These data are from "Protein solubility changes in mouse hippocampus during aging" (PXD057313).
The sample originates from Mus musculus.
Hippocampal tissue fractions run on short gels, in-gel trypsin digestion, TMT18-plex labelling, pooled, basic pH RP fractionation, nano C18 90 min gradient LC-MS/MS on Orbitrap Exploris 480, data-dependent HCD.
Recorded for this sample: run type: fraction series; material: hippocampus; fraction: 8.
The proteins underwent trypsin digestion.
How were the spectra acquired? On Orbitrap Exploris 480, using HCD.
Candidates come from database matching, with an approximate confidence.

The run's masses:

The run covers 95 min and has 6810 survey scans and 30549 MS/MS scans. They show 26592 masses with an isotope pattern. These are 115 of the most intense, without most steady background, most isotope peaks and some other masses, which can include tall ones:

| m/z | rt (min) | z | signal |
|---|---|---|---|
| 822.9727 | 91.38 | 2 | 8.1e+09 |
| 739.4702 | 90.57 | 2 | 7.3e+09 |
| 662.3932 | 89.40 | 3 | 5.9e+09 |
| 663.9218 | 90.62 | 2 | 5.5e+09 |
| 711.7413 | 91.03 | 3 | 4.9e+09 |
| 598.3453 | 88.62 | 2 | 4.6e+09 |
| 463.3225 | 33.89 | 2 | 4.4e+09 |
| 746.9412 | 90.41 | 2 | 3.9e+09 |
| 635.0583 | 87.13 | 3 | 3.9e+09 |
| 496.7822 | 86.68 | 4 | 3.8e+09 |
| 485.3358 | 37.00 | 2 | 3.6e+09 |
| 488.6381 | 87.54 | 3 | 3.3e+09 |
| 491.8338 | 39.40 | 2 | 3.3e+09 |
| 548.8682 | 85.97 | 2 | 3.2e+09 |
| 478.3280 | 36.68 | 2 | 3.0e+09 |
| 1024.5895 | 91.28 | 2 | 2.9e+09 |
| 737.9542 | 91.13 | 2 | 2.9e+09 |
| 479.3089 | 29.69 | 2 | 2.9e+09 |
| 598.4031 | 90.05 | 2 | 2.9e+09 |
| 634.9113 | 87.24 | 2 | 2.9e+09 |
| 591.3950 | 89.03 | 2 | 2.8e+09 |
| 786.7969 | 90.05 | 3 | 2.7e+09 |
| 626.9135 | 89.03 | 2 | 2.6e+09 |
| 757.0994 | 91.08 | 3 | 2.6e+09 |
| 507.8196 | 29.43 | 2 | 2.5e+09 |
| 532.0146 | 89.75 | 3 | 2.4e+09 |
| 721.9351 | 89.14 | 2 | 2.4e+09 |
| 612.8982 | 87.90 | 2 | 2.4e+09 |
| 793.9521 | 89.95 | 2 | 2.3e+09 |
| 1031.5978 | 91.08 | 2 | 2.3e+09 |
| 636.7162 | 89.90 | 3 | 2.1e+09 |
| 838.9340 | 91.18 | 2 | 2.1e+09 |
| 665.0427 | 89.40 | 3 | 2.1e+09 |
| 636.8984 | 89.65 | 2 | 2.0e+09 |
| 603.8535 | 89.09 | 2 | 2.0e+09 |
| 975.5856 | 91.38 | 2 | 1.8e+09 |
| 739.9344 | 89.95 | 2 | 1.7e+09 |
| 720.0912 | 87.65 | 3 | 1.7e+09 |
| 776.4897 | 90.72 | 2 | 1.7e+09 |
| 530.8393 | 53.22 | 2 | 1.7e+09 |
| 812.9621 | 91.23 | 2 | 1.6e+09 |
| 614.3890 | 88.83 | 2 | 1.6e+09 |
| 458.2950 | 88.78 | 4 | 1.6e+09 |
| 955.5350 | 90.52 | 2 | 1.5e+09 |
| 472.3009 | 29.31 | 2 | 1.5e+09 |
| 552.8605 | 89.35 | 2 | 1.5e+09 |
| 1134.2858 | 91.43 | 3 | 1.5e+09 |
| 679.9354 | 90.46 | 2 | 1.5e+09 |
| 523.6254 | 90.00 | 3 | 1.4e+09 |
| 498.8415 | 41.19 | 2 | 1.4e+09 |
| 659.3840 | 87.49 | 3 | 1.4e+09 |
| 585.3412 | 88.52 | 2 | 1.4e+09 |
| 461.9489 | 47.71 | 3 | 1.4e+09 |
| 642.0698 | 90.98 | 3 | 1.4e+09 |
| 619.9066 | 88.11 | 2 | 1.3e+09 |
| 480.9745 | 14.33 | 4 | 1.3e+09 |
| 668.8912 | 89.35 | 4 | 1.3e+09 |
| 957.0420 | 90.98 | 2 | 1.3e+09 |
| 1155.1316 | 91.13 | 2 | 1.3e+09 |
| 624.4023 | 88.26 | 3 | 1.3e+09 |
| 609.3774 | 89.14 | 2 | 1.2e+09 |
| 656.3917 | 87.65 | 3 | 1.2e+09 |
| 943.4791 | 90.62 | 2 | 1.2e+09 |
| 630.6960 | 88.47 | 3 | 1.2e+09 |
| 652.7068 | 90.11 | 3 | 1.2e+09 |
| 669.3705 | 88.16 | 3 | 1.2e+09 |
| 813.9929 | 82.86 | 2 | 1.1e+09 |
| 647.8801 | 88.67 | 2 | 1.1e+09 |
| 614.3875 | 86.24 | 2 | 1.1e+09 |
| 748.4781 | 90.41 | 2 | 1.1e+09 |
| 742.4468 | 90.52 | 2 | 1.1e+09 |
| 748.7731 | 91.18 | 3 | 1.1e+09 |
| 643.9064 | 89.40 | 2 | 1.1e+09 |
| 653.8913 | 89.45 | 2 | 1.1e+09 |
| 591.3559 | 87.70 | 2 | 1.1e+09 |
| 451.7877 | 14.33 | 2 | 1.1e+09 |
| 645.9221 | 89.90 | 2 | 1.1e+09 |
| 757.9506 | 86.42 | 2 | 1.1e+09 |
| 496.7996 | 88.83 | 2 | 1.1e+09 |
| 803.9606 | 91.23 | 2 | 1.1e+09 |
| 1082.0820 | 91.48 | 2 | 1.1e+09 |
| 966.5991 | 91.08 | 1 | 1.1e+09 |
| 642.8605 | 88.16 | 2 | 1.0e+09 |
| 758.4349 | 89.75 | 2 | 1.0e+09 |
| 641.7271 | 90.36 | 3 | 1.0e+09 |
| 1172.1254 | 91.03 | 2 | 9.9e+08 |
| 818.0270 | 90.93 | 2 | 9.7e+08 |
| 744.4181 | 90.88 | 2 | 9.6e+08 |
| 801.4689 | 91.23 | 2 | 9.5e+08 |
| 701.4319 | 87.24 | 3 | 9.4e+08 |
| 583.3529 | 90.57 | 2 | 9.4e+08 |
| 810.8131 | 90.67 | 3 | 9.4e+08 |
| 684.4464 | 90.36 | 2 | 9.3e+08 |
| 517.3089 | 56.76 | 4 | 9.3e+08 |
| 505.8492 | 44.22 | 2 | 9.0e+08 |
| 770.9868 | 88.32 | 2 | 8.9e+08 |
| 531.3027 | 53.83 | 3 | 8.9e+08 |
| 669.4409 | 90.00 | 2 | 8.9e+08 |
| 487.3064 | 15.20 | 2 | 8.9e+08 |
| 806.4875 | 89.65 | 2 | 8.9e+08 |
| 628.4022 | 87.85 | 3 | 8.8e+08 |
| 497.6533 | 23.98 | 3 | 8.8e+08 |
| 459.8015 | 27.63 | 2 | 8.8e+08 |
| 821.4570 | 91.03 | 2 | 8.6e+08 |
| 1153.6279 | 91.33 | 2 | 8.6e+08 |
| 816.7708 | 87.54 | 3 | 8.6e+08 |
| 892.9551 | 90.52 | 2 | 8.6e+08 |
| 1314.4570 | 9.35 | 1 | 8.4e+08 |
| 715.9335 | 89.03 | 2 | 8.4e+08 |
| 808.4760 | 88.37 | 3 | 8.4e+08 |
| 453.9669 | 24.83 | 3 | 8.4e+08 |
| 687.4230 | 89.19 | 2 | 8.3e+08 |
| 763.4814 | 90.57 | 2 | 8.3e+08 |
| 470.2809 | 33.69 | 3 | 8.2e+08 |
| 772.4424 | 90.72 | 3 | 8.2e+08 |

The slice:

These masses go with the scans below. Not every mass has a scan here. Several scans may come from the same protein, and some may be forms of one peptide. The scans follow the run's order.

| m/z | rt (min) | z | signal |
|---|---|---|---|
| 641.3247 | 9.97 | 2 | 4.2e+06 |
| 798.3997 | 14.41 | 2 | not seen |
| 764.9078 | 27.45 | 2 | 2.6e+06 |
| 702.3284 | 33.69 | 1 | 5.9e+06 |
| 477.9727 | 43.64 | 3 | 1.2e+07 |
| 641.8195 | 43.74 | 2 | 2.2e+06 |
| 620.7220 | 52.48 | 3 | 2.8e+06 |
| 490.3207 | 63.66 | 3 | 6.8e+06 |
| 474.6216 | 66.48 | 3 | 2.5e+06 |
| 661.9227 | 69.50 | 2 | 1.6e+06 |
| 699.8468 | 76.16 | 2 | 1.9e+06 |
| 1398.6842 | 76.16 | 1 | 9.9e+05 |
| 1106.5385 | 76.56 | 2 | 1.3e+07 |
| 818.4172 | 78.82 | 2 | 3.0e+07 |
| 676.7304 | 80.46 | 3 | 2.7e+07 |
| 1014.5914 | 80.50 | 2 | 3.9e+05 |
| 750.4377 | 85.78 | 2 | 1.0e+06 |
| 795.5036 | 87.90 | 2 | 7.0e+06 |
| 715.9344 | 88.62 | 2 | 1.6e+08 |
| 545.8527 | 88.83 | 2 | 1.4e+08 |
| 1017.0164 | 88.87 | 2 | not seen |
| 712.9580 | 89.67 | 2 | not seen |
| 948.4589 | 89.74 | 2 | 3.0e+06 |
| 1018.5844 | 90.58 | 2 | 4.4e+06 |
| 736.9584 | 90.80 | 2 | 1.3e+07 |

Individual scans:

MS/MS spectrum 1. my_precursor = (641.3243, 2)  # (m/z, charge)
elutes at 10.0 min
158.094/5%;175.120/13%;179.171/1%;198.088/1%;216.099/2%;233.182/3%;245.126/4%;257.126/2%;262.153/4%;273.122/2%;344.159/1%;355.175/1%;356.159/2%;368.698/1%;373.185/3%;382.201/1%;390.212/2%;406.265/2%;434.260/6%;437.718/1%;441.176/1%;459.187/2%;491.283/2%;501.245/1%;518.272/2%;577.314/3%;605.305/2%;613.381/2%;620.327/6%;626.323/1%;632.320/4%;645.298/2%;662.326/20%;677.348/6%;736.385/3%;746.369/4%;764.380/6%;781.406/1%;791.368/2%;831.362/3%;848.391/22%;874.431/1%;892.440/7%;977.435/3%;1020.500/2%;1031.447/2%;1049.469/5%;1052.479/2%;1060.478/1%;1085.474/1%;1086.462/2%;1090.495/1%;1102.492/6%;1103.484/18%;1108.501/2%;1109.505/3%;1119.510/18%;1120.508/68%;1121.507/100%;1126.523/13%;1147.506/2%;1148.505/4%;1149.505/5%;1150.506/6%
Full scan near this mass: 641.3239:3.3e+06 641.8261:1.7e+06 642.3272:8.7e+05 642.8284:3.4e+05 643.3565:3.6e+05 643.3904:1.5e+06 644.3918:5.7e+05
Explained peaks: [(175.120, "y1 +R"), (262.153, "y2 +S"), (390.212, "y3 +Q"), (518.272, "y4 +Q"), (605.305, "y5 +S"), (662.326, "y6 +G"), (791.368, "y7 +E"), (848.391, "y8 +G"), (434.260, "b1 +(tmtpro)-E"), (491.283, "b2 +G"), (620.327, "b3 +E"), (677.348, "b4 +G"), (764.380, "b5 +S"), (892.440, "b6 +Q"), (1020.500, "b7 +Q"), (158.094, "y1-17"), (245.126, "y2-17"), (373.185, "y3-17"), (501.245, "y4-17"), (645.298, "y6-17"), (831.362, "y8-17"), (746.369, "b5-18"), (874.431, "b6-18"), (1090.495, "b8-17"), (406.265, "a1"), (736.385, "a5"), (632.320, "precursor-18^2"), (273.122, "int(GSQ)"), (344.159, "int(SQQ)")]
Interpretation: (tmtpro)-EGEGSQQSR (99%)
Source protein: Neurabin-1 (Ppp1r9a, H3BJD6)

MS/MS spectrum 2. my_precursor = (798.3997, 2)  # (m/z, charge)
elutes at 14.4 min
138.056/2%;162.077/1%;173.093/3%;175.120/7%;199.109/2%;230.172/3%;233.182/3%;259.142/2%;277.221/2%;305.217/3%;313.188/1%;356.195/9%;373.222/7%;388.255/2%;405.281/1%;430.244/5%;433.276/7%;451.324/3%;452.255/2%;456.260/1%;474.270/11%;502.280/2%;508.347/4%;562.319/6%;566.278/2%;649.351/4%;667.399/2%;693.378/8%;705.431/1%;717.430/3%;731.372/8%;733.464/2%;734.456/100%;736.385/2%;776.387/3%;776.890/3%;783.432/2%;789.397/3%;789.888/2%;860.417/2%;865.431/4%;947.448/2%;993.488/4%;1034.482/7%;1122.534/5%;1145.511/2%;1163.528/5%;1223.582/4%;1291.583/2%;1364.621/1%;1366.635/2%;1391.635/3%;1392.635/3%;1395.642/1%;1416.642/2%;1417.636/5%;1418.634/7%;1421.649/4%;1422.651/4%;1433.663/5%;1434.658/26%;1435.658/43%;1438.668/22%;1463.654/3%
Explained peaks: [(175.120, "y1 +R"), (373.222, "y3 +PT"), (474.270, "y4 +T"), (731.372, "y6 +QE"), (860.417, "y7 +E"), (947.448, "y8 +S"), (1034.482, "y9 +S"), (1163.528, "y10 +E"), (433.276, "b1 +(tmtpro)-Q"), (562.319, "b2 +E"), (649.351, "b3 +S"), (736.385, "b4 +S"), (865.431, "b5 +E"), (993.488, "b6 +Q"), (1122.534, "b7 +E"), (1223.582, "b8 +T"), (259.142, "y2-17"), (356.195, "y3-17"), (456.260, "y4-18"), (1145.511, "y10-18"), (405.281, "a1"), (789.397, "precursor-18^2"), (789.888, "precursor-17^2"), (305.217, "intact tag")]
Interpretation: (tmtpro)-QESSEQETPTR (99%)
Source protein: Spectrin beta chain (Sptbn4, Q8VIE5)

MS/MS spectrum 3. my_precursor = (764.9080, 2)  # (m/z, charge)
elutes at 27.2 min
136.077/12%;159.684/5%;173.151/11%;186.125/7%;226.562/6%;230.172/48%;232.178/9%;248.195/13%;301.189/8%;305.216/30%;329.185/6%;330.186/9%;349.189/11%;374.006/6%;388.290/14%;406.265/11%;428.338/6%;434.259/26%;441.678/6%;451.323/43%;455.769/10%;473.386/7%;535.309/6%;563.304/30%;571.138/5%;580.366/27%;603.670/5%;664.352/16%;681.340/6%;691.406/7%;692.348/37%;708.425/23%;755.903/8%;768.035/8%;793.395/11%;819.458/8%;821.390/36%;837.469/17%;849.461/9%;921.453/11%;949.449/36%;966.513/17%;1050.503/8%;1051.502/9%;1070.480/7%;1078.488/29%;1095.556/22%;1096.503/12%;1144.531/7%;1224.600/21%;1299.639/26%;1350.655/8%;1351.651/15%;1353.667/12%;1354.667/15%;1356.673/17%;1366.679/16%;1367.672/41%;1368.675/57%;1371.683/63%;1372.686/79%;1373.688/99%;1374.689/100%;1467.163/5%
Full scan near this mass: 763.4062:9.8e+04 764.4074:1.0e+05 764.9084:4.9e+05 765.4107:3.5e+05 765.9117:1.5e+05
Explained peaks: [(451.323, "y1 +K(tmtpro)"), (580.366, "y2 +E"), (708.425, "y3 +Q"), (837.469, "y4 +E"), (966.513, "y5 +E"), (1095.556, "y6 +E"), (434.259, "b1 +(tmtpro)-E"), (563.304, "b2 +E"), (692.348, "b3 +E"), (821.390, "b4 +E"), (949.449, "b5 +Q"), (1078.488, "b6 +E"), (691.406, "y3-17"), (819.458, "y4-18"), (406.265, "a1"), (535.309, "a2"), (664.352, "a3"), (793.395, "a4"), (921.453, "a5"), (1050.503, "a6"), (755.903, "precursor-18^2"), (305.216, "intact tag"), (1051.502, "a6 isotope")]
Interpretation: (tmtpro)-EEEEQEK(tmtpro) (99%)
Source protein: Caldesmon 1 (Cald1, E9QA15)

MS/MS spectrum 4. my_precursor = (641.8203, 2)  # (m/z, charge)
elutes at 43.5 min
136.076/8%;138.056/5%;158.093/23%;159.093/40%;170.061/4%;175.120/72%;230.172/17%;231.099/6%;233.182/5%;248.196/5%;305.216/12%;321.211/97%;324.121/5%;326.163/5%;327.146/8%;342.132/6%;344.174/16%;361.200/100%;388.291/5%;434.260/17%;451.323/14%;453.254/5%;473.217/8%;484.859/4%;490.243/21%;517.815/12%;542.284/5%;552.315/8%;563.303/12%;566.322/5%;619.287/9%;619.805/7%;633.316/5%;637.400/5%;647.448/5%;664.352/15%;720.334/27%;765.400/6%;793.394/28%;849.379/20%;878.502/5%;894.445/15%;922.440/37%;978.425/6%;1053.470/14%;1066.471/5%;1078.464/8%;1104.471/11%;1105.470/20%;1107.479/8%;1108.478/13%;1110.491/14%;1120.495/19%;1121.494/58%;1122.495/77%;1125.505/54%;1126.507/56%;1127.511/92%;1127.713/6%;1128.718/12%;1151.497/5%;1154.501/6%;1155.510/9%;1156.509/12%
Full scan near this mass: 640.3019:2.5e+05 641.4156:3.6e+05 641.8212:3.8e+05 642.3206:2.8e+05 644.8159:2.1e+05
Explained peaks: [(175.120, "y1 +R"), (361.200, "y2 +W"), (490.243, "y3 +E"), (619.287, "y4 +E"), (720.334, "y5 +T"), (849.379, "y6 +E"), (434.260, "b1 +(tmtpro)-E"), (563.303, "b2 +E"), (664.352, "b3 +T"), (793.394, "b4 +E"), (922.440, "b5 +E"), (158.093, "y1-17"), (344.174, "y2-17"), (473.217, "y3-17"), (765.400, "a4"), (894.445, "a5"), (159.093, "immonium W"), (305.216, "intact tag")]
Interpretation: (tmtpro)-EETEEWR (99%)
Source protein: Cytospin-B (Specc1, Q5SXY1)

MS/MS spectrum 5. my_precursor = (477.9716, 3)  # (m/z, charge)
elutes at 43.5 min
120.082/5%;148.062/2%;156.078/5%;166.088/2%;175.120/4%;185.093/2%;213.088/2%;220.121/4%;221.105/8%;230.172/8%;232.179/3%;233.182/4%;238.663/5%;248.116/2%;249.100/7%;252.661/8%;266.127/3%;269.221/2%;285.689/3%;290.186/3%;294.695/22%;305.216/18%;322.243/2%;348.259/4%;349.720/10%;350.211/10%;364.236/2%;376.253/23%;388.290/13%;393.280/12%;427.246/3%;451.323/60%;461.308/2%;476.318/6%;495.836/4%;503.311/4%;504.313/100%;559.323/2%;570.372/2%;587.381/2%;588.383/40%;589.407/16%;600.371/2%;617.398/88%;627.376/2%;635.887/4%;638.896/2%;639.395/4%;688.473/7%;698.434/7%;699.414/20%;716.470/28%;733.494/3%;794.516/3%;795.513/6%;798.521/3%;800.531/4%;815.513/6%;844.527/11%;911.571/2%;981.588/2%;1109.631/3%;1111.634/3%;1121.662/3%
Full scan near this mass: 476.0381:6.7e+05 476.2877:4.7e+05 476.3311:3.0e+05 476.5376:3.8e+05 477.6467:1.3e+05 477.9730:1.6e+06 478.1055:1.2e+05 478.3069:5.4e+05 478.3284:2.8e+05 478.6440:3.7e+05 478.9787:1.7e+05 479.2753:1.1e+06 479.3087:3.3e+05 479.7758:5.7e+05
Explained peaks: [(451.323, "y1 +K(tmtpro)"), (588.383, "y2 +H"), (294.695, "y2^2"), (815.513, "y4 +VQ"), (376.253, "b1 +(tmtpro)-A"), (504.313, "b2 +Q"), (617.398, "b3 +L"), (716.470, "b4 +V"), (844.527, "b5 +Q"), (981.588, "b6 +H"), (570.372, "y2-18"), (698.434, "y3-18"), (699.414, "y3-17"), (350.211, "y3-17^2"), (911.571, "y5-17"), (600.371, "b3-17"), (348.259, "a1"), (476.318, "a2"), (589.407, "a3"), (688.473, "a4"), (266.127, "int(QH)"), (305.216, "intact tag")]
Interpretation: (tmtpro)-AQLVQHK(tmtpro) (99%)
Source protein: Dystonin (Dst, Q91ZU6)

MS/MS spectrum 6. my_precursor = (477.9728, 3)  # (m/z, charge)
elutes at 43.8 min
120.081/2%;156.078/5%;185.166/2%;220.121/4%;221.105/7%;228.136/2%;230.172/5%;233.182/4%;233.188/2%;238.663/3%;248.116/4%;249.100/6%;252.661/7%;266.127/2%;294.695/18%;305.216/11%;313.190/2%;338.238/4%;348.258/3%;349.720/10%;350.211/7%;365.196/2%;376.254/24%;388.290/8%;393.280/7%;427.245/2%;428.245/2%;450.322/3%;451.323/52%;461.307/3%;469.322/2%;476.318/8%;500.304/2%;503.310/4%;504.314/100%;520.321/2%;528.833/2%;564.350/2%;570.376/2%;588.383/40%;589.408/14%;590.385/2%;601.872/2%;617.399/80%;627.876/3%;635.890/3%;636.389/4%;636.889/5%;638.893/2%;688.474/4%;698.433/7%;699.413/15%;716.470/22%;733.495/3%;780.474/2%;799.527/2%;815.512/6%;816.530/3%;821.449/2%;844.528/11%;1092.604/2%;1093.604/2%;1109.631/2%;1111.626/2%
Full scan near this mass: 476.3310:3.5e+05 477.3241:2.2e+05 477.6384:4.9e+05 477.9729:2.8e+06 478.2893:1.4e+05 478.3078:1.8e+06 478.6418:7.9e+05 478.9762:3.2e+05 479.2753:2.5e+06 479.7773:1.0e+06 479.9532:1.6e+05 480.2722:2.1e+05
The same precursor as scan 5 and at about the same time. Shared peaks include that scan's b2, b3, b4, b5, y1, y2, y2^2 and y4.
Explained peaks: [(451.323, "y1 +K(tmtpro)"), (588.383, "y2 +H"), (294.695, "y2^2"), (815.512, "y4 +VQ"), (528.833, "y6^2 +QL"), (376.254, "b1 +(tmtpro)-A"), (504.314, "b2 +Q"), (617.399, "b3 +L"), (716.470, "b4 +V"), (844.528, "b5 +Q"), (570.376, "y2-18"), (698.433, "y3-18"), (699.413, "y3-17"), (350.211, "y3-17^2"), (520.321, "y6-17^2"), (348.258, "a1"), (476.318, "a2"), (589.408, "a3"), (688.474, "a4"), (816.530, "a5"), (228.136, "int(VQ)"), (266.127, "int(QH)"), (365.196, "int(VQH)"), (305.216, "intact tag")]
Interpretation: (tmtpro)-AQLVQHK(tmtpro) (99%)
Source protein: Dystonin (Dst, Q91ZU6)

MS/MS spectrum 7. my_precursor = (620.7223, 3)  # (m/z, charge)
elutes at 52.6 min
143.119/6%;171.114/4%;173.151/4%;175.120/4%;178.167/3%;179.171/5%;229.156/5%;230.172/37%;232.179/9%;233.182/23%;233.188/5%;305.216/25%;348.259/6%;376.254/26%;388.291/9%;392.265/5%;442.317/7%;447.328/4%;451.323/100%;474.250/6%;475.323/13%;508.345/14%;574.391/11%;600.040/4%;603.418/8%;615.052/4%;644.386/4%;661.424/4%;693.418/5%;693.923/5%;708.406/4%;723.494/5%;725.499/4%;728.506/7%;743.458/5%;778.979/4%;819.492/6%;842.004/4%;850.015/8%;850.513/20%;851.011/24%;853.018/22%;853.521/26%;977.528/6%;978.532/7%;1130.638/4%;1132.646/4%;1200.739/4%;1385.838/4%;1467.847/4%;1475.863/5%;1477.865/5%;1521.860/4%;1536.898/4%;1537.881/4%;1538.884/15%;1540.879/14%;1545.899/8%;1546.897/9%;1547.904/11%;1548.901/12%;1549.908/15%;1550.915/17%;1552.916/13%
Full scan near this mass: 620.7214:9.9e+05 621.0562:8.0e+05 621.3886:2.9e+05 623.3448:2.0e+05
Explained peaks: [(451.323, "y1 +K(tmtpro)"), (442.317, "y2^2 +K(tmtpro)"), (1385.838, "y7"), (693.418, "y7^2"), (376.254, "b1 +(tmtpro)-A"), (475.323, "b2 +V"), (574.391, "b3 +V"), (661.424, "b4 +S"), (977.528, "b7 +SND"), (348.259, "a1"), (447.328, "a2"), (305.216, "intact tag"), (693.923, "y7^2 isotope"), (978.532, "b7 isotope")]
Interpretation: (tmtpro)-AVVSSNDK(tmtpro)K(tmtpro) (99%)
Source protein: Receptor-type tyrosine-protein phosphatase epsilon (Ptpre, P49446)

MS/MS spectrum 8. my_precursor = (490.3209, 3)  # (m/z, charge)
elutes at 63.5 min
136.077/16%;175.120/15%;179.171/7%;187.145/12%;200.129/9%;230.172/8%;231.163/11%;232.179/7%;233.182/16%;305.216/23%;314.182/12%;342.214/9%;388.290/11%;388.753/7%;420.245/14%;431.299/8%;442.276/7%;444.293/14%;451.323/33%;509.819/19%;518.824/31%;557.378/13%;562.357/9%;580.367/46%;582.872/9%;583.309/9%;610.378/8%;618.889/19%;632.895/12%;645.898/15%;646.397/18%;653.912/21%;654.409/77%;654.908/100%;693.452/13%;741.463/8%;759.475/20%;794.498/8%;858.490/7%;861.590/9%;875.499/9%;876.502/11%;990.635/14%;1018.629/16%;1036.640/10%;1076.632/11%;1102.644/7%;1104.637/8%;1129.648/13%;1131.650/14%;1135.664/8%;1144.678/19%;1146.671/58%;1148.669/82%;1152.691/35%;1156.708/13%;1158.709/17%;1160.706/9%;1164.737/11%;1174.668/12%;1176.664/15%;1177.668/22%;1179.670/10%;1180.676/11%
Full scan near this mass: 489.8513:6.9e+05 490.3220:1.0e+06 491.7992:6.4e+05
Explained peaks: [(451.323, "y1 +K(tmtpro)"), (580.367, "y2 +E"), (693.452, "y3 +I"), (794.498, "y4 +T"), (231.163, "b1^2 +(tmtpro)-R"), (388.753, "b4^2 +LTT"), (1018.629, "b6 +IE"), (509.819, "b6^2"), (562.357, "y2-18"), (557.378, "b2-17"), (759.475, "b4-17"), (990.635, "a6"), (305.216, "intact tag")]
Interpretation: (tmtpro)-RLTTIEK(tmtpro) (65%); alternatively (tmtpro)-RITTLEK(tmtpro) (30%)
Leucine and isoleucine cannot be told apart here.
Source protein: Spectrin beta chain (Sptbn4, Q8VIE5) (or a close relative)

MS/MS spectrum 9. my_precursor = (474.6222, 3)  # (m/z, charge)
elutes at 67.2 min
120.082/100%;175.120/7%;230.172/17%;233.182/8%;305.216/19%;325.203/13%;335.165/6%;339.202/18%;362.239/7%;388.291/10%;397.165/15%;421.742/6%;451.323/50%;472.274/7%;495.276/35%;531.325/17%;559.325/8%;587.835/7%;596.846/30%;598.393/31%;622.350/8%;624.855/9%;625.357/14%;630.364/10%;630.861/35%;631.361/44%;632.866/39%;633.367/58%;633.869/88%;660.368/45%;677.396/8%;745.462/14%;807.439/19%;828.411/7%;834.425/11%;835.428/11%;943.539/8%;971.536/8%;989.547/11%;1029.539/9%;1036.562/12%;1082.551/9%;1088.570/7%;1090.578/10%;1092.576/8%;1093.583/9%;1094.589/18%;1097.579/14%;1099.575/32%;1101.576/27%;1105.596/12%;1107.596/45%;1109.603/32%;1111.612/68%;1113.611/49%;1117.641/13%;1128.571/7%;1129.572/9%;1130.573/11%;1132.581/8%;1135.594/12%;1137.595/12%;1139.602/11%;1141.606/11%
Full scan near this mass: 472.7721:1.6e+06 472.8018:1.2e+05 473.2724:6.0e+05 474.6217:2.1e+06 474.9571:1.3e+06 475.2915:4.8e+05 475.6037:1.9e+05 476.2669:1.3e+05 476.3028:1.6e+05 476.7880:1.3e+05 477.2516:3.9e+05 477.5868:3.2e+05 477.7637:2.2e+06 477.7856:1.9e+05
Explained peaks: -
Interpretation: no reliable match

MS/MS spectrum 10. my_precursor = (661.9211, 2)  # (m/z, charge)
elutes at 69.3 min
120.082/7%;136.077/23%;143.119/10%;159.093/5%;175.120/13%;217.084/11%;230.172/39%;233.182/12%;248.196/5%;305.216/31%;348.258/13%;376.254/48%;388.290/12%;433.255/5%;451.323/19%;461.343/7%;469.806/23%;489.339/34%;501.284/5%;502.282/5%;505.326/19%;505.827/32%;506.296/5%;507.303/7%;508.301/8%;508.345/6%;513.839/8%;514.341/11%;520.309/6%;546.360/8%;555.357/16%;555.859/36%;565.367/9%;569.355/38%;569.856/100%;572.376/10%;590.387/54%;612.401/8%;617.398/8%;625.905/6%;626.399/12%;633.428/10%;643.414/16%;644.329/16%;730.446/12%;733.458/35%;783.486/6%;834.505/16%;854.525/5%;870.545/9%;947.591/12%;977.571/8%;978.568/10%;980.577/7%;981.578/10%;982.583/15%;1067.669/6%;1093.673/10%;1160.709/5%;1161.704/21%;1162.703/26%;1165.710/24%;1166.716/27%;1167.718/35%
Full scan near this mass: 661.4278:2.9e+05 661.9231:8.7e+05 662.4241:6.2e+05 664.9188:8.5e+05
Explained peaks: [(451.323, "y1 +K(tmtpro)"), (508.345, "y2 +G"), (565.367, "y3 +G"), (733.458, "y5 +AP"), (834.505, "y6 +T"), (947.591, "y7 +L"), (376.254, "b1 +(tmtpro)-A"), (489.339, "b2 +L"), (590.387, "b3 +T"), (572.376, "b3-18"), (643.414, "b4-18"), (348.258, "a1"), (461.343, "a2"), (305.216, "intact tag")]
Interpretation: (tmtpro)-ALTAPGGK(tmtpro) (99%)
Source protein: Exosome complex exonuclease RRP44 (Dis3, Q9CSH3)

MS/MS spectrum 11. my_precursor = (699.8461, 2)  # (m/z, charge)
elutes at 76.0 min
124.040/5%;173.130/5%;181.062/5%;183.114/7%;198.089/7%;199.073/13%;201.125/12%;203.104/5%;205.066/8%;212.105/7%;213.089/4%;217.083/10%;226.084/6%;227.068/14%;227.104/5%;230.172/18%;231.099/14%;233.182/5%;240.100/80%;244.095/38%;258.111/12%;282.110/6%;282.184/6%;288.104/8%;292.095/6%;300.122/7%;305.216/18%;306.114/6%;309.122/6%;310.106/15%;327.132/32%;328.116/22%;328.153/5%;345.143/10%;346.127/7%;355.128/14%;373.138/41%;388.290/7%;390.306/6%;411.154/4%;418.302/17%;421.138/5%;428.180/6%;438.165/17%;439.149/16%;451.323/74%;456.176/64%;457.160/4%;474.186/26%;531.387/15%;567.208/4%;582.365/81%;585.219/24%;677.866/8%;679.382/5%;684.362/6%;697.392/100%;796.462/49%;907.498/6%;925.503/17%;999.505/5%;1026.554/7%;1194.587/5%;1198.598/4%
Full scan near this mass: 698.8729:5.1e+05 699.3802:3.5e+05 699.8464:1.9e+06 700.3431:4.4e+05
Explained peaks: [(451.323, "y1 +K(tmtpro)"), (582.365, "y2 +M"), (697.392, "y3 +D"), (796.462, "y4 +V"), (925.503, "y5 +E"), (1026.554, "y6 +T"), (258.111, "b2 +(ac)-SQ"), (373.138, "b3 +D"), (474.186, "b4 +T"), (679.382, "y3-18"), (907.498, "y5-18"), (240.100, "b2-18"), (355.128, "b3-18"), (456.176, "b4-18"), (457.160, "b4-17"), (585.219, "b5-18"), (345.143, "a3"), (199.073, "int(DT-18)"), (203.104, "int(TE-28)"), (213.089, "int(TE-18)"), (217.083, "int(DT)"), (231.099, "int(TE)"), (244.095, "int(QD)"), (328.116, "int(DTE-18)"), (346.127, "int(DTE)"), (305.216, "intact tag")]
Interpretation: (ac)-SQDTEVDMK(tmtpro) (99%)
Source protein: Amino acid transporter heavy chain SLC3A2 (Slc3a2, P10852)

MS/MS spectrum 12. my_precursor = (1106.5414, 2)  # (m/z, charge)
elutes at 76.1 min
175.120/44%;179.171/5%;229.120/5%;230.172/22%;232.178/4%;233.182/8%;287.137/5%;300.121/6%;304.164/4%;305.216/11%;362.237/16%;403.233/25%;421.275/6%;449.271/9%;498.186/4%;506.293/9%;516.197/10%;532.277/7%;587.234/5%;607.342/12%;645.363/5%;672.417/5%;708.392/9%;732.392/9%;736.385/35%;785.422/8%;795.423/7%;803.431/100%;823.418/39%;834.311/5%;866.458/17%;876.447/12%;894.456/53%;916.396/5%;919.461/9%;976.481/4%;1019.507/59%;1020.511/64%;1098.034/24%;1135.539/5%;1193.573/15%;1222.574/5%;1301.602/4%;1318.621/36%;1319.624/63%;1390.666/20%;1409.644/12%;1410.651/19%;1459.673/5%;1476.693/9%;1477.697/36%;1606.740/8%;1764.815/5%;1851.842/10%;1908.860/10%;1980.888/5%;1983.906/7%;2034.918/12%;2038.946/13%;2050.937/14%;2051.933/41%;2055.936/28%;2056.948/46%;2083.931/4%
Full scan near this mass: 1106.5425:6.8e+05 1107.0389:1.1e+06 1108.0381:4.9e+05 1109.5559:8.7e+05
Explained peaks: [(175.120, "y1 +R"), (304.164, "y2 +E"), (403.233, "y3 +V"), (532.277, "y4 +E"), (645.363, "y5 +L"), (732.392, "y6 +S"), (803.431, "y7 +A"), (1019.507, "y9 +TD"), (1318.621, "y12 +PSD"), (1476.693, "y14 +SA"), (362.237, "b1 +(tmtpro)-G"), (449.271, "b2 +S"), (506.293, "b3 +G"), (607.342, "b4 +T"), (736.385, "b5 +E"), (823.418, "b6 +S"), (894.456, "b7 +A"), (1193.573, "b10 +PSD"), (1409.644, "b12 +TD"), (287.137, "y2-17"), (785.422, "y7-18"), (1301.602, "y12-17"), (1459.673, "y14-17"), (876.447, "b7-18"), (421.275, "a2"), (708.392, "a5"), (795.423, "a6"), (866.458, "a7"), (1098.034, "precursor-17^2"), (229.120, "int(EV)"), (300.121, "int(PSD)"), (516.197, "int(PSDTD)"), (587.234, "int(PSDTDA)"), (305.216, "intact tag"), (1020.511, "y9 isotope"), (1410.651, "b12 isotope")]
Interpretation: (tmtpro)-GSGTESAPSDTDASLEVER (99%)
Source protein: Tectonin beta-propeller repeat-containing protein 1 (Tecpr1, Q80VP0)

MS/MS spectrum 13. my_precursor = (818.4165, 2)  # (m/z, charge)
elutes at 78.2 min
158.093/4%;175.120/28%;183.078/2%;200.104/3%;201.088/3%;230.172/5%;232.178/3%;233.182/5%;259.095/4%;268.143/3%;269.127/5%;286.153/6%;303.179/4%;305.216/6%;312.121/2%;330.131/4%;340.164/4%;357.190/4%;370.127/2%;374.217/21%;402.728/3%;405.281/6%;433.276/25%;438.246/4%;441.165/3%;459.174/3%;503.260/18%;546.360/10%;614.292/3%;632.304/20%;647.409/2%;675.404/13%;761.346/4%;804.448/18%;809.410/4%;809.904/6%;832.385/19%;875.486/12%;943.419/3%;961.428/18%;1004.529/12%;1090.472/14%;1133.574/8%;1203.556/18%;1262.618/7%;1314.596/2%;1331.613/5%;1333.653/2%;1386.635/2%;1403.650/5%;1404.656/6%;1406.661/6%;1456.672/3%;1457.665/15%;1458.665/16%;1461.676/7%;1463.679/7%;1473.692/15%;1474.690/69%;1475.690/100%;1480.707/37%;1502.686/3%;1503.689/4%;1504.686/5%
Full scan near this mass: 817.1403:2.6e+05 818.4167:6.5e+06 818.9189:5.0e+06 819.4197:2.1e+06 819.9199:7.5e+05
Explained peaks: [(175.120, "y1 +R"), (303.179, "y2 +Q"), (374.217, "y3 +A"), (503.260, "y4 +E"), (632.304, "y5 +E"), (761.346, "y6 +E"), (832.385, "y7 +A"), (961.428, "y8 +E"), (1090.472, "y9 +E"), (1203.556, "y10 +L"), (433.276, "b1 +(tmtpro)-Q"), (546.360, "b2 +L"), (675.404, "b3 +E"), (804.448, "b4 +E"), (875.486, "b5 +A"), (1004.529, "b6 +E"), (1133.574, "b7 +E"), (1262.618, "b8 +E"), (1333.653, "b9 +A"), (158.093, "y1-17"), (286.153, "y2-17"), (357.190, "y3-17"), (614.292, "y5-18"), (943.419, "y8-18"), (405.281, "a1"), (647.409, "a3"), (809.410, "precursor-18^2"), (809.904, "precursor-17^2"), (183.078, "int(EA-18)"), (200.104, "int(AQ)"), (201.088, "int(EA)"), (259.095, "int(EE)"), (312.121, "int(EEA-18)"), (330.131, "int(EEA)"), (459.174, "int(EEAE)"), (305.216, "intact tag")]
Interpretation: (tmtpro)-QLEEAEEEAQR (99%)
Source protein: Myosin-9 (Myh9, Q8VDD5)

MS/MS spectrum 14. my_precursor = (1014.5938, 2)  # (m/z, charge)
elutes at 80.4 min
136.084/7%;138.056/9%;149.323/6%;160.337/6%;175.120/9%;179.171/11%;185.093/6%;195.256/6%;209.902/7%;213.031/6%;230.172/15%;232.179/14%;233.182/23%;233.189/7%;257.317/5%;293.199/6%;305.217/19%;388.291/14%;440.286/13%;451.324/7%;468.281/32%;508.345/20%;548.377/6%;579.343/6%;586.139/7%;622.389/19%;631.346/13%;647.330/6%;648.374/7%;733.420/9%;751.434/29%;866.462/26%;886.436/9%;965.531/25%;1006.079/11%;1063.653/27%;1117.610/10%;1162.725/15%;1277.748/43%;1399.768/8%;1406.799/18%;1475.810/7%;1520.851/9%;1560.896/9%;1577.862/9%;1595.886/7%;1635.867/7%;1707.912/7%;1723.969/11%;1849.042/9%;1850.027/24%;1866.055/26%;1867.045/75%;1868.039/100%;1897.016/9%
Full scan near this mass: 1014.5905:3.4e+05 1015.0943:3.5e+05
Explained peaks: [(451.324, "y1 +K(tmtpro)"), (508.345, "y2 +G"), (622.389, "y3 +N"), (751.434, "y4 +E"), (866.462, "y5 +D"), (965.531, "y6 +V"), (1560.896, "y8 +YK(tmtpro)"), (468.281, "b1 +(tmtpro)-Y"), (631.346, "b2 +Y"), (1063.653, "b3 +K(tmtpro)"), (1162.725, "b4 +V"), (1277.748, "b5 +D"), (1406.799, "b6 +E"), (1520.851, "b7 +N"), (1577.862, "b8 +G"), (733.420, "y4-18"), (440.286, "a1"), (1006.079, "precursor-17^2"), (305.217, "intact tag")]
Interpretation: (tmtpro)-YYK(tmtpro)VDENGK(tmtpro) (99%)
Source protein: Ubiquitin-ribosomal protein eS31 fusion protein (Rps27a, P62983)

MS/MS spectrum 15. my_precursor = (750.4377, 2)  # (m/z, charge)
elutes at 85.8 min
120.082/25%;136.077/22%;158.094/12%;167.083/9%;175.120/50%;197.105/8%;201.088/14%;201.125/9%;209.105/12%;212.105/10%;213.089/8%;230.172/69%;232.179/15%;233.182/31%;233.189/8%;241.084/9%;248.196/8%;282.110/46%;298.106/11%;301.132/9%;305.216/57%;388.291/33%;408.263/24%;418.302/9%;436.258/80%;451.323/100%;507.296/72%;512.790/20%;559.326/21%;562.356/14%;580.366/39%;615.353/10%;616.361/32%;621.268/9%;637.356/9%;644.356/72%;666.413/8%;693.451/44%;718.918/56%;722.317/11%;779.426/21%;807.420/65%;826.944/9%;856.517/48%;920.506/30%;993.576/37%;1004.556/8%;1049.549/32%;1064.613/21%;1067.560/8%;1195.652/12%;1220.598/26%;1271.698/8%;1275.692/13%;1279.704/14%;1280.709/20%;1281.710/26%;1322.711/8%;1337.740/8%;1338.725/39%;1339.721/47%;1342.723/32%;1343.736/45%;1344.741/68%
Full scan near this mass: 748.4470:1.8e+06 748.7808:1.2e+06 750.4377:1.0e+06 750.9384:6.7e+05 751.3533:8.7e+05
Explained peaks: [(451.323, "y1 +K(tmtpro)"), (580.366, "y2 +E"), (693.451, "y3 +L"), (856.517, "y4 +Y"), (993.576, "y5 +H"), (1064.613, "y6 +A"), (436.258, "b1 +(tmtpro)-M"), (507.296, "b2 +A"), (644.356, "b3 +H"), (807.420, "b4 +Y"), (920.506, "b5 +L"), (1049.549, "b6 +E"), (562.356, "y2-18"), (408.263, "a1"), (616.361, "a3"), (779.426, "a4"), (209.105, "int(AH)"), (301.132, "int(HY)"), (136.077, "immonium Y"), (305.216, "intact tag")]
Interpretation: (tmtpro)-MAHYLEK(tmtpro) (99%)
Source protein: Carnitine O-acetyltransferase (Crat, P47934)

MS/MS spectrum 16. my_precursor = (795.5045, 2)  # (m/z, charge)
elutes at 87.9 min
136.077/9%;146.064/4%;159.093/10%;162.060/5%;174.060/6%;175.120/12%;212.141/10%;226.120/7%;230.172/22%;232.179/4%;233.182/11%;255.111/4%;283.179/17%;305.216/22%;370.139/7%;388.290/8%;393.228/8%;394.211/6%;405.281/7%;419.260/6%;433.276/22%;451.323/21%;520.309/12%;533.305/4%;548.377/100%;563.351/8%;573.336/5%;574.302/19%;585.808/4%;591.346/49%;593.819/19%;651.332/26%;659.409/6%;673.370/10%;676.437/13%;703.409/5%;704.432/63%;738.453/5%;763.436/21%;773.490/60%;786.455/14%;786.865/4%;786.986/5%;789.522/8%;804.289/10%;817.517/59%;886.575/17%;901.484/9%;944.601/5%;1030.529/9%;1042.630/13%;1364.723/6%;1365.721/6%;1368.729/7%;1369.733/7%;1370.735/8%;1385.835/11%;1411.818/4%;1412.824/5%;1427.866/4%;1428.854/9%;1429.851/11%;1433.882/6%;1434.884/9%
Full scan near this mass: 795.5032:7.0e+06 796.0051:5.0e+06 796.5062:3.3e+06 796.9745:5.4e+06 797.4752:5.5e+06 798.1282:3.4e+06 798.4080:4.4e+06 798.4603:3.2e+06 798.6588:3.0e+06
Explained peaks: [(451.323, "y1 +K(tmtpro)"), (548.377, "y2 +P"), (676.437, "y3 +Q"), (773.490, "y4 +P"), (886.575, "y5 +L"), (433.276, "b1 +(tmtpro)-Q"), (520.309, "b2 +S"), (591.346, "b3 +A"), (704.432, "b4 +I"), (817.517, "b5 +L"), (1042.630, "b7 +PQ"), (659.409, "y3-17"), (573.336, "b3-18"), (405.281, "a1"), (563.351, "a3"), (789.522, "a5"), (786.986, "precursor-17^2"), (226.120, "int(PQ)"), (305.216, "intact tag")]
Interpretation: (tmtpro)-QSAILPQPK(tmtpro) (99%)
Source protein: Protein SET (Set, Q9EQU5)

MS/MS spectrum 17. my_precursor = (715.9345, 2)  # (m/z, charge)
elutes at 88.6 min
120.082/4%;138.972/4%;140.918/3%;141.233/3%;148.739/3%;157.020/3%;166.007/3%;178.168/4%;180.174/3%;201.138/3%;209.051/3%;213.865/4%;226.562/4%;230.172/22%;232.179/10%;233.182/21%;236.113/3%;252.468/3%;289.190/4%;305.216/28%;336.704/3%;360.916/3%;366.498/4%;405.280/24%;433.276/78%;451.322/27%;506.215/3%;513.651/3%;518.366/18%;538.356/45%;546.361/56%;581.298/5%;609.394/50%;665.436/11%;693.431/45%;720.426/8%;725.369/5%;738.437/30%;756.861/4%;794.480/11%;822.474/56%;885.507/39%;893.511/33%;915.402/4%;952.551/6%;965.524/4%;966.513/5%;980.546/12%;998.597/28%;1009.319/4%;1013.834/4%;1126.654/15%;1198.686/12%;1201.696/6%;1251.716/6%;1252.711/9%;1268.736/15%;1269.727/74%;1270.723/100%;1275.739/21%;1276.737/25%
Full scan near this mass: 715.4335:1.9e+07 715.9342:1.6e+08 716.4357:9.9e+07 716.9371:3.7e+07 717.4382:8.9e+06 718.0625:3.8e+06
Explained peaks: [(451.322, "y1 +K(tmtpro)"), (538.356, "y2 +S"), (609.394, "y3 +A"), (738.437, "y4 +E"), (885.507, "y5 +F"), (998.597, "y6 +L"), (433.276, "b1 +(tmtpro)-Q"), (546.361, "b2 +L"), (693.431, "b3 +F"), (822.474, "b4 +E"), (893.511, "b5 +A"), (980.546, "b6 +S"), (720.426, "y4-18"), (405.280, "a1"), (518.366, "a2"), (665.436, "a3"), (794.480, "a4"), (952.551, "a6"), (120.082, "immonium F"), (305.216, "intact tag")]
Interpretation: (tmtpro)-QLFEASK(tmtpro) (99%)
Source protein: Spectrin beta chain (Sptbn4, Q8VIE5)

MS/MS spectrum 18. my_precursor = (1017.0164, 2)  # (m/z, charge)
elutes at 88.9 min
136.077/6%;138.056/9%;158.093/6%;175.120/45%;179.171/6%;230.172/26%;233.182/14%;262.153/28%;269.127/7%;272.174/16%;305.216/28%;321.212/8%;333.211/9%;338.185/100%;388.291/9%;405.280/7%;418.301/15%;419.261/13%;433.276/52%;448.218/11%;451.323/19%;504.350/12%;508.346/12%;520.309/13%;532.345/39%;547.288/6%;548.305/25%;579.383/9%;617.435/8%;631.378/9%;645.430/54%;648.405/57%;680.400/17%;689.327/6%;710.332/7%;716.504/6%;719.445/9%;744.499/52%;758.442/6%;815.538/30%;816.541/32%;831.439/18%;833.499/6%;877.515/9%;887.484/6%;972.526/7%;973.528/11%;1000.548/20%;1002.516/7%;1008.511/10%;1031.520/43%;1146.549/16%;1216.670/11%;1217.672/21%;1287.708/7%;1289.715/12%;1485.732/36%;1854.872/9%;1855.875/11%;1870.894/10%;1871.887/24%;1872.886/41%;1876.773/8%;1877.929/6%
Explained peaks: [(175.120, "y1 +R"), (448.218, "y4 +GSE"), (547.288, "y5 +V"), (831.439, "y8 +ANV"), (1031.520, "y10 +AE"), (1146.549, "y11 +D"), (1485.732, "y14 +PLE"), (419.261, "b1 +(tmtpro)-N"), (548.305, "b2 +E"), (758.442, "b4 +PL"), (887.484, "b5 +E"), (1002.516, "b6 +D"), (158.093, "y1-17"), (520.309, "a2"), (1008.511, "precursor-17^2"), (305.216, "intact tag")]
Interpretation: (tmtpro)-NEPLEDAEANVVGSER (99%)
Source protein: Neurabin-1 (Ppp1r9a, H3BJD6)

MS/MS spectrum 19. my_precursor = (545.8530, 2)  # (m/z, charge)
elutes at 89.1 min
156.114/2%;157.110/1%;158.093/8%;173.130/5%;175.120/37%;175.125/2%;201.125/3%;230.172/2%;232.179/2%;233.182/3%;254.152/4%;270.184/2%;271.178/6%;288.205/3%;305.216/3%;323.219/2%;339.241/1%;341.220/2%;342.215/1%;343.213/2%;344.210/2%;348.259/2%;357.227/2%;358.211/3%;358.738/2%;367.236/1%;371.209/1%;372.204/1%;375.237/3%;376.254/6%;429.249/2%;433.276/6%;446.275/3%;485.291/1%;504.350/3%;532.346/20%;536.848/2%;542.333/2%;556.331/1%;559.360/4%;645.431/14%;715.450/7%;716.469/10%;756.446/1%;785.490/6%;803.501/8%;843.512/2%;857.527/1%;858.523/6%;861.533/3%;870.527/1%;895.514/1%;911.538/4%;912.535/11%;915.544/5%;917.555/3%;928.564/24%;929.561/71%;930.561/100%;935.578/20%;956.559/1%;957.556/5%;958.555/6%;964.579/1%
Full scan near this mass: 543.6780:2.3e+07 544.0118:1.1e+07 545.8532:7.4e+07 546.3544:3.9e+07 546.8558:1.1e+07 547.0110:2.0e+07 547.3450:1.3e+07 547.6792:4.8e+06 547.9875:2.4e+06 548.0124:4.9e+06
Explained peaks: [(175.120, "y1 +R"), (288.205, "y2 +L"), (375.237, "y3 +S"), (446.275, "y4 +A"), (559.360, "y5 +L"), (715.450, "y7 +GV"), (376.254, "b1 +(tmtpro)-A"), (433.276, "b2 +G"), (532.346, "b3 +V"), (645.431, "b4 +L"), (716.469, "b5 +A"), (803.501, "b6 +S"), (157.110, "y1-18"), (158.093, "y1-17"), (271.178, "y2-17"), (357.227, "y3-18"), (358.211, "y3-17"), (429.249, "y4-17"), (542.333, "y5-17"), (785.490, "b6-18"), (348.259, "a1"), (504.350, "a3"), (536.848, "precursor-18^2"), (270.184, "int(GVL)"), (341.220, "int(GVLA)"), (305.216, "intact tag")]
Interpretation: (tmtpro)-AGVLASLR (99%)
Source protein: Spectrin beta chain (Sptbn4, Q8VIE5)

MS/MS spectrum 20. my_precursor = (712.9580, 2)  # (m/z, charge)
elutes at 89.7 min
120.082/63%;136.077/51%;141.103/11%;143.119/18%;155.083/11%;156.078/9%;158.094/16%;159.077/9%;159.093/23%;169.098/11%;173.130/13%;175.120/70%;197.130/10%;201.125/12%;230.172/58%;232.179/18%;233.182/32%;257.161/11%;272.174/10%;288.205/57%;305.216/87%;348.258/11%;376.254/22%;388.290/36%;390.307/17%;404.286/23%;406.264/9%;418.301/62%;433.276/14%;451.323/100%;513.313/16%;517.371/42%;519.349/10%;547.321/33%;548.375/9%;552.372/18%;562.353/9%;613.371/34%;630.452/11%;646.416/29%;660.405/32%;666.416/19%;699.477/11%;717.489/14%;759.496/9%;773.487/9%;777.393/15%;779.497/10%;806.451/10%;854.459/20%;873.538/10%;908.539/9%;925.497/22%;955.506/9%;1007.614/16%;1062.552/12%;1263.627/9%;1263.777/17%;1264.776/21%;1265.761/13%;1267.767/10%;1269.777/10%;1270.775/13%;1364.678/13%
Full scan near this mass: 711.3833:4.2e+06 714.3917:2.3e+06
Explained peaks: [(451.323, "y1 +K(tmtpro)"), (552.372, "y2 +T"), (666.416, "y3 +N"), (779.497, "y4 +L"), (908.539, "y5 +E"), (1007.614, "y6 +V"), (418.301, "b1 +(tmtpro)-I"), (517.371, "b2 +V"), (646.416, "b3 +E"), (759.496, "b4 +L"), (873.538, "b5 +N"), (390.307, "a1"), (305.216, "intact tag")]
Interpretation: (tmtpro)-IVELNTK(tmtpro) (98%)
Source protein: Dystonin (Dst, Q91ZU6)

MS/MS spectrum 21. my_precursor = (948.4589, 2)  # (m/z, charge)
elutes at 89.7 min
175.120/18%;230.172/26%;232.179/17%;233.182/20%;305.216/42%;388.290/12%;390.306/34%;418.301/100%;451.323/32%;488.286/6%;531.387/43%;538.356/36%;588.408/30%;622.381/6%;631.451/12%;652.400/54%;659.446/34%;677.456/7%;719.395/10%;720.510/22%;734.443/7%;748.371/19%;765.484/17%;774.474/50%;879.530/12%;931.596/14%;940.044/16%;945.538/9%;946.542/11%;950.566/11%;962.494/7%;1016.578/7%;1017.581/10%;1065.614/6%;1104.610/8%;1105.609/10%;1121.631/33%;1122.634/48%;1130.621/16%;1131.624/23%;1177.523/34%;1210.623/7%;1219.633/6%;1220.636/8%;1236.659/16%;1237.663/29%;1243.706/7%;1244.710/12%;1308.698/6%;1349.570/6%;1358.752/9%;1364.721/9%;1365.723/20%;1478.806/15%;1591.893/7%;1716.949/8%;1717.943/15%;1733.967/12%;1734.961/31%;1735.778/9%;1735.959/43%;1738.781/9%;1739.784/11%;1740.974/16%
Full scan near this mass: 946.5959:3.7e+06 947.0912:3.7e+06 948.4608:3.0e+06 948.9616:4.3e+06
Explained peaks: [(175.120, "y1 +R"), (488.286, "y4 +EIA"), (748.371, "y6 +ME"), (1177.523, "y10"), (1349.570, "y12 +GD"), (418.301, "b1 +(tmtpro)-I"), (719.395, "b4 +EGD"), (390.306, "a1"), (305.216, "intact tag")]
Interpretation: (tmtpro)-IEGDGEQDMEEIAR (90%)
Source protein: Caldesmon 1 (Cald1, E9QA15)

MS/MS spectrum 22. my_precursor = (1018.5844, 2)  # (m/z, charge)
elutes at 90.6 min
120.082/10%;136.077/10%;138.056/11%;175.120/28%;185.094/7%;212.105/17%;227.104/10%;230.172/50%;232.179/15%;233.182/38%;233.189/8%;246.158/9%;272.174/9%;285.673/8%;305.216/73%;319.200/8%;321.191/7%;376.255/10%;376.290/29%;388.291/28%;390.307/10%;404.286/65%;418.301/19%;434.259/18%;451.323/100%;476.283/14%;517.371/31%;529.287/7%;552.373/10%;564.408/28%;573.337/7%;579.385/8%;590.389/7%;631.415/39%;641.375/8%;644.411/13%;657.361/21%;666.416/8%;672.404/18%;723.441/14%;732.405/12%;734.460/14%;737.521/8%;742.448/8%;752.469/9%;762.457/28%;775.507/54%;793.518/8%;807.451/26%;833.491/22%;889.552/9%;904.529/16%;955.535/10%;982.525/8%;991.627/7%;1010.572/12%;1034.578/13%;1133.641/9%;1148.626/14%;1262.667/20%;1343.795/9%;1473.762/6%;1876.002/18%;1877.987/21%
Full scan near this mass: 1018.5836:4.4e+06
Explained peaks: [(451.323, "y1 +K(tmtpro)"), (564.408, "y2 +I"), (775.507, "y4 +PN"), (889.552, "y5 +N"), (404.286, "b1 +(tmtpro)-V"), (517.371, "b2 +L"), (631.415, "b3 +N"), (762.457, "b4 +M"), (833.491, "b5 +A"), (904.529, "b6 +A"), (376.290, "a1"), (734.460, "a4"), (305.216, "intact tag")]
Interpretation: (tmtpro)-VLNMAAENNPNIK(tmtpro) (99%)
Source protein: Neurexin-3 (Nrxn3, Q6P9K9)

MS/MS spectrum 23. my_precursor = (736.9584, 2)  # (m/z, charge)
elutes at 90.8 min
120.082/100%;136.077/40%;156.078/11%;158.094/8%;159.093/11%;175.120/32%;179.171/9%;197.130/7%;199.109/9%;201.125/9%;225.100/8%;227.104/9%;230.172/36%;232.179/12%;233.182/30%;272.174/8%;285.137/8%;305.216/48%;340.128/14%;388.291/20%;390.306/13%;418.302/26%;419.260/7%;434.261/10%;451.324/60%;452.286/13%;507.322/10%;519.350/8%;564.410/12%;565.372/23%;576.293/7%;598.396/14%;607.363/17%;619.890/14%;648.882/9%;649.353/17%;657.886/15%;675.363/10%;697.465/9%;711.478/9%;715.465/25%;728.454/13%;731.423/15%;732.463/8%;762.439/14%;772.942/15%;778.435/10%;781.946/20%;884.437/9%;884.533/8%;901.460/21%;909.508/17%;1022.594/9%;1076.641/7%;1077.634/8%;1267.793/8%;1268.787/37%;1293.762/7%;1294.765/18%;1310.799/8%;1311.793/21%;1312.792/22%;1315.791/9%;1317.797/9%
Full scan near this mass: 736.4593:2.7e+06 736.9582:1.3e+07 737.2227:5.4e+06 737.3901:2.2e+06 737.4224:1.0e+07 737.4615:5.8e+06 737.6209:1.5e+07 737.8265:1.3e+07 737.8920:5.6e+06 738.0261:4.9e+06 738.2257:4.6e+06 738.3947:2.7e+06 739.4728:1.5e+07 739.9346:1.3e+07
Explained peaks: [(451.324, "y1 +K(tmtpro)"), (564.410, "y2 +L"), (711.478, "y3 +F"), (419.260, "b1 +(tmtpro)-N"), (649.353, "b3 +TE"), (762.439, "b4 +L"), (909.508, "b5 +F"), (1022.594, "b6 +L"), (120.082, "immonium F"), (305.216, "intact tag")]
Interpretation: (tmtpro)-NTELFLK(tmtpro) (95%)
Source protein: Dystonin (Dst, Q91ZU6)

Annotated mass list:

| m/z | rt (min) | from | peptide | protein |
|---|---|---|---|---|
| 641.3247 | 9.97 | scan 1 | (tmtpro)-EGEGSQQSR | Ppp1r9a |
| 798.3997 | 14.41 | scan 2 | (tmtpro)-QESSEQETPTR | Sptbn4 |
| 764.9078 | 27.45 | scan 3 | (tmtpro)-EEEEQEK(tmtpro) | Cald1 |
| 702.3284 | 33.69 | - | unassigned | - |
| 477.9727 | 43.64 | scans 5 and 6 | (tmtpro)-AQLVQHK(tmtpro) | Dst |
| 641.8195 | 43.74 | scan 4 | (tmtpro)-EETEEWR | Specc1 |
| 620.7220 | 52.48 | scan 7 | (tmtpro)-AVVSSNDK(tmtpro)K(tmtpro) | Ptpre |
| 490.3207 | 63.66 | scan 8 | (tmtpro)-RLTTIEK(tmtpro) (I or L uncertain) | Sptbn4 (or a close relative) |
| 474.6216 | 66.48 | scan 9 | unassigned | - |
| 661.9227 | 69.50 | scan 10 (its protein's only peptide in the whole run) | (tmtpro)-ALTAPGGK(tmtpro) | Dis3 (rests on one peptide) |
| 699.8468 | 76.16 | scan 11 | (ac)-SQDTEVDMK(tmtpro) | Slc3a2 |
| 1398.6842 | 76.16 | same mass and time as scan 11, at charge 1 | (ac)-SQDTEVDMK(tmtpro) | Slc3a2 |
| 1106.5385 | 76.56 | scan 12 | (tmtpro)-GSGTESAPSDTDASLEVER | Tecpr1 |
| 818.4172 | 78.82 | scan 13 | (tmtpro)-QLEEAEEEAQR | Myh9 |
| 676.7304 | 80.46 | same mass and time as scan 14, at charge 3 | (tmtpro)-YYK(tmtpro)VDENGK(tmtpro) | Rps27a |
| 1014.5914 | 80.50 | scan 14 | (tmtpro)-YYK(tmtpro)VDENGK(tmtpro) | Rps27a |
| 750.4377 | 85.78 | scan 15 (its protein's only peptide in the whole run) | (tmtpro)-MAHYLEK(tmtpro) | Crat (rests on one peptide) |
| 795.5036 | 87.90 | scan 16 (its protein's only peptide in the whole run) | (tmtpro)-QSAILPQPK(tmtpro) | Set (rests on one peptide) |
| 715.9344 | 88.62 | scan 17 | (tmtpro)-QLFEASK(tmtpro) | Sptbn4 |
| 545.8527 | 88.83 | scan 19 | (tmtpro)-AGVLASLR | Sptbn4 |
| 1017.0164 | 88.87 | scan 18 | (tmtpro)-NEPLEDAEANVVGSER | Ppp1r9a |
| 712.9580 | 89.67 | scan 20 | (tmtpro)-IVELNTK(tmtpro) | Dst |
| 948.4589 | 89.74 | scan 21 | (tmtpro)-IEGDGEQDMEEIAR | Cald1 |
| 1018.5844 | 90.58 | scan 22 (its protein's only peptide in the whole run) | (tmtpro)-VLNMAAENNPNIK(tmtpro) | Nrxn3 (rests on one peptide) |
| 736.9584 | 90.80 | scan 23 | (tmtpro)-NTELFLK(tmtpro) | Dst |

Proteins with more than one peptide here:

- Scans 1 and 18: 2 peptides of Neurabin-1 (Ppp1r9a, H3BJD6). These scans cover residues 47-55 and 342-357 of its 1292 residues.
- Scans 2, 8, 17 and 19: 4 peptides of Spectrin beta chain (Sptbn4, Q8VIE5). These scans cover residues 1401-1407, 1574-1581, 2105-2111 and 2299-2309 of its 2561 residues. 1 of the peptides could also come from a close relative.
- Scans 3 and 21: 2 peptides of Caldesmon 1 (Cald1, E9QA15). These scans cover residues 189-195 and 238-251 of its 768 residues.
- Scans 5, 6, 20 and 23: 3 peptides of Dystonin (Dst, Q91ZU6). These scans cover residues 3632-3638, 4436-4442 and 6564-6570 of its 7393 residues.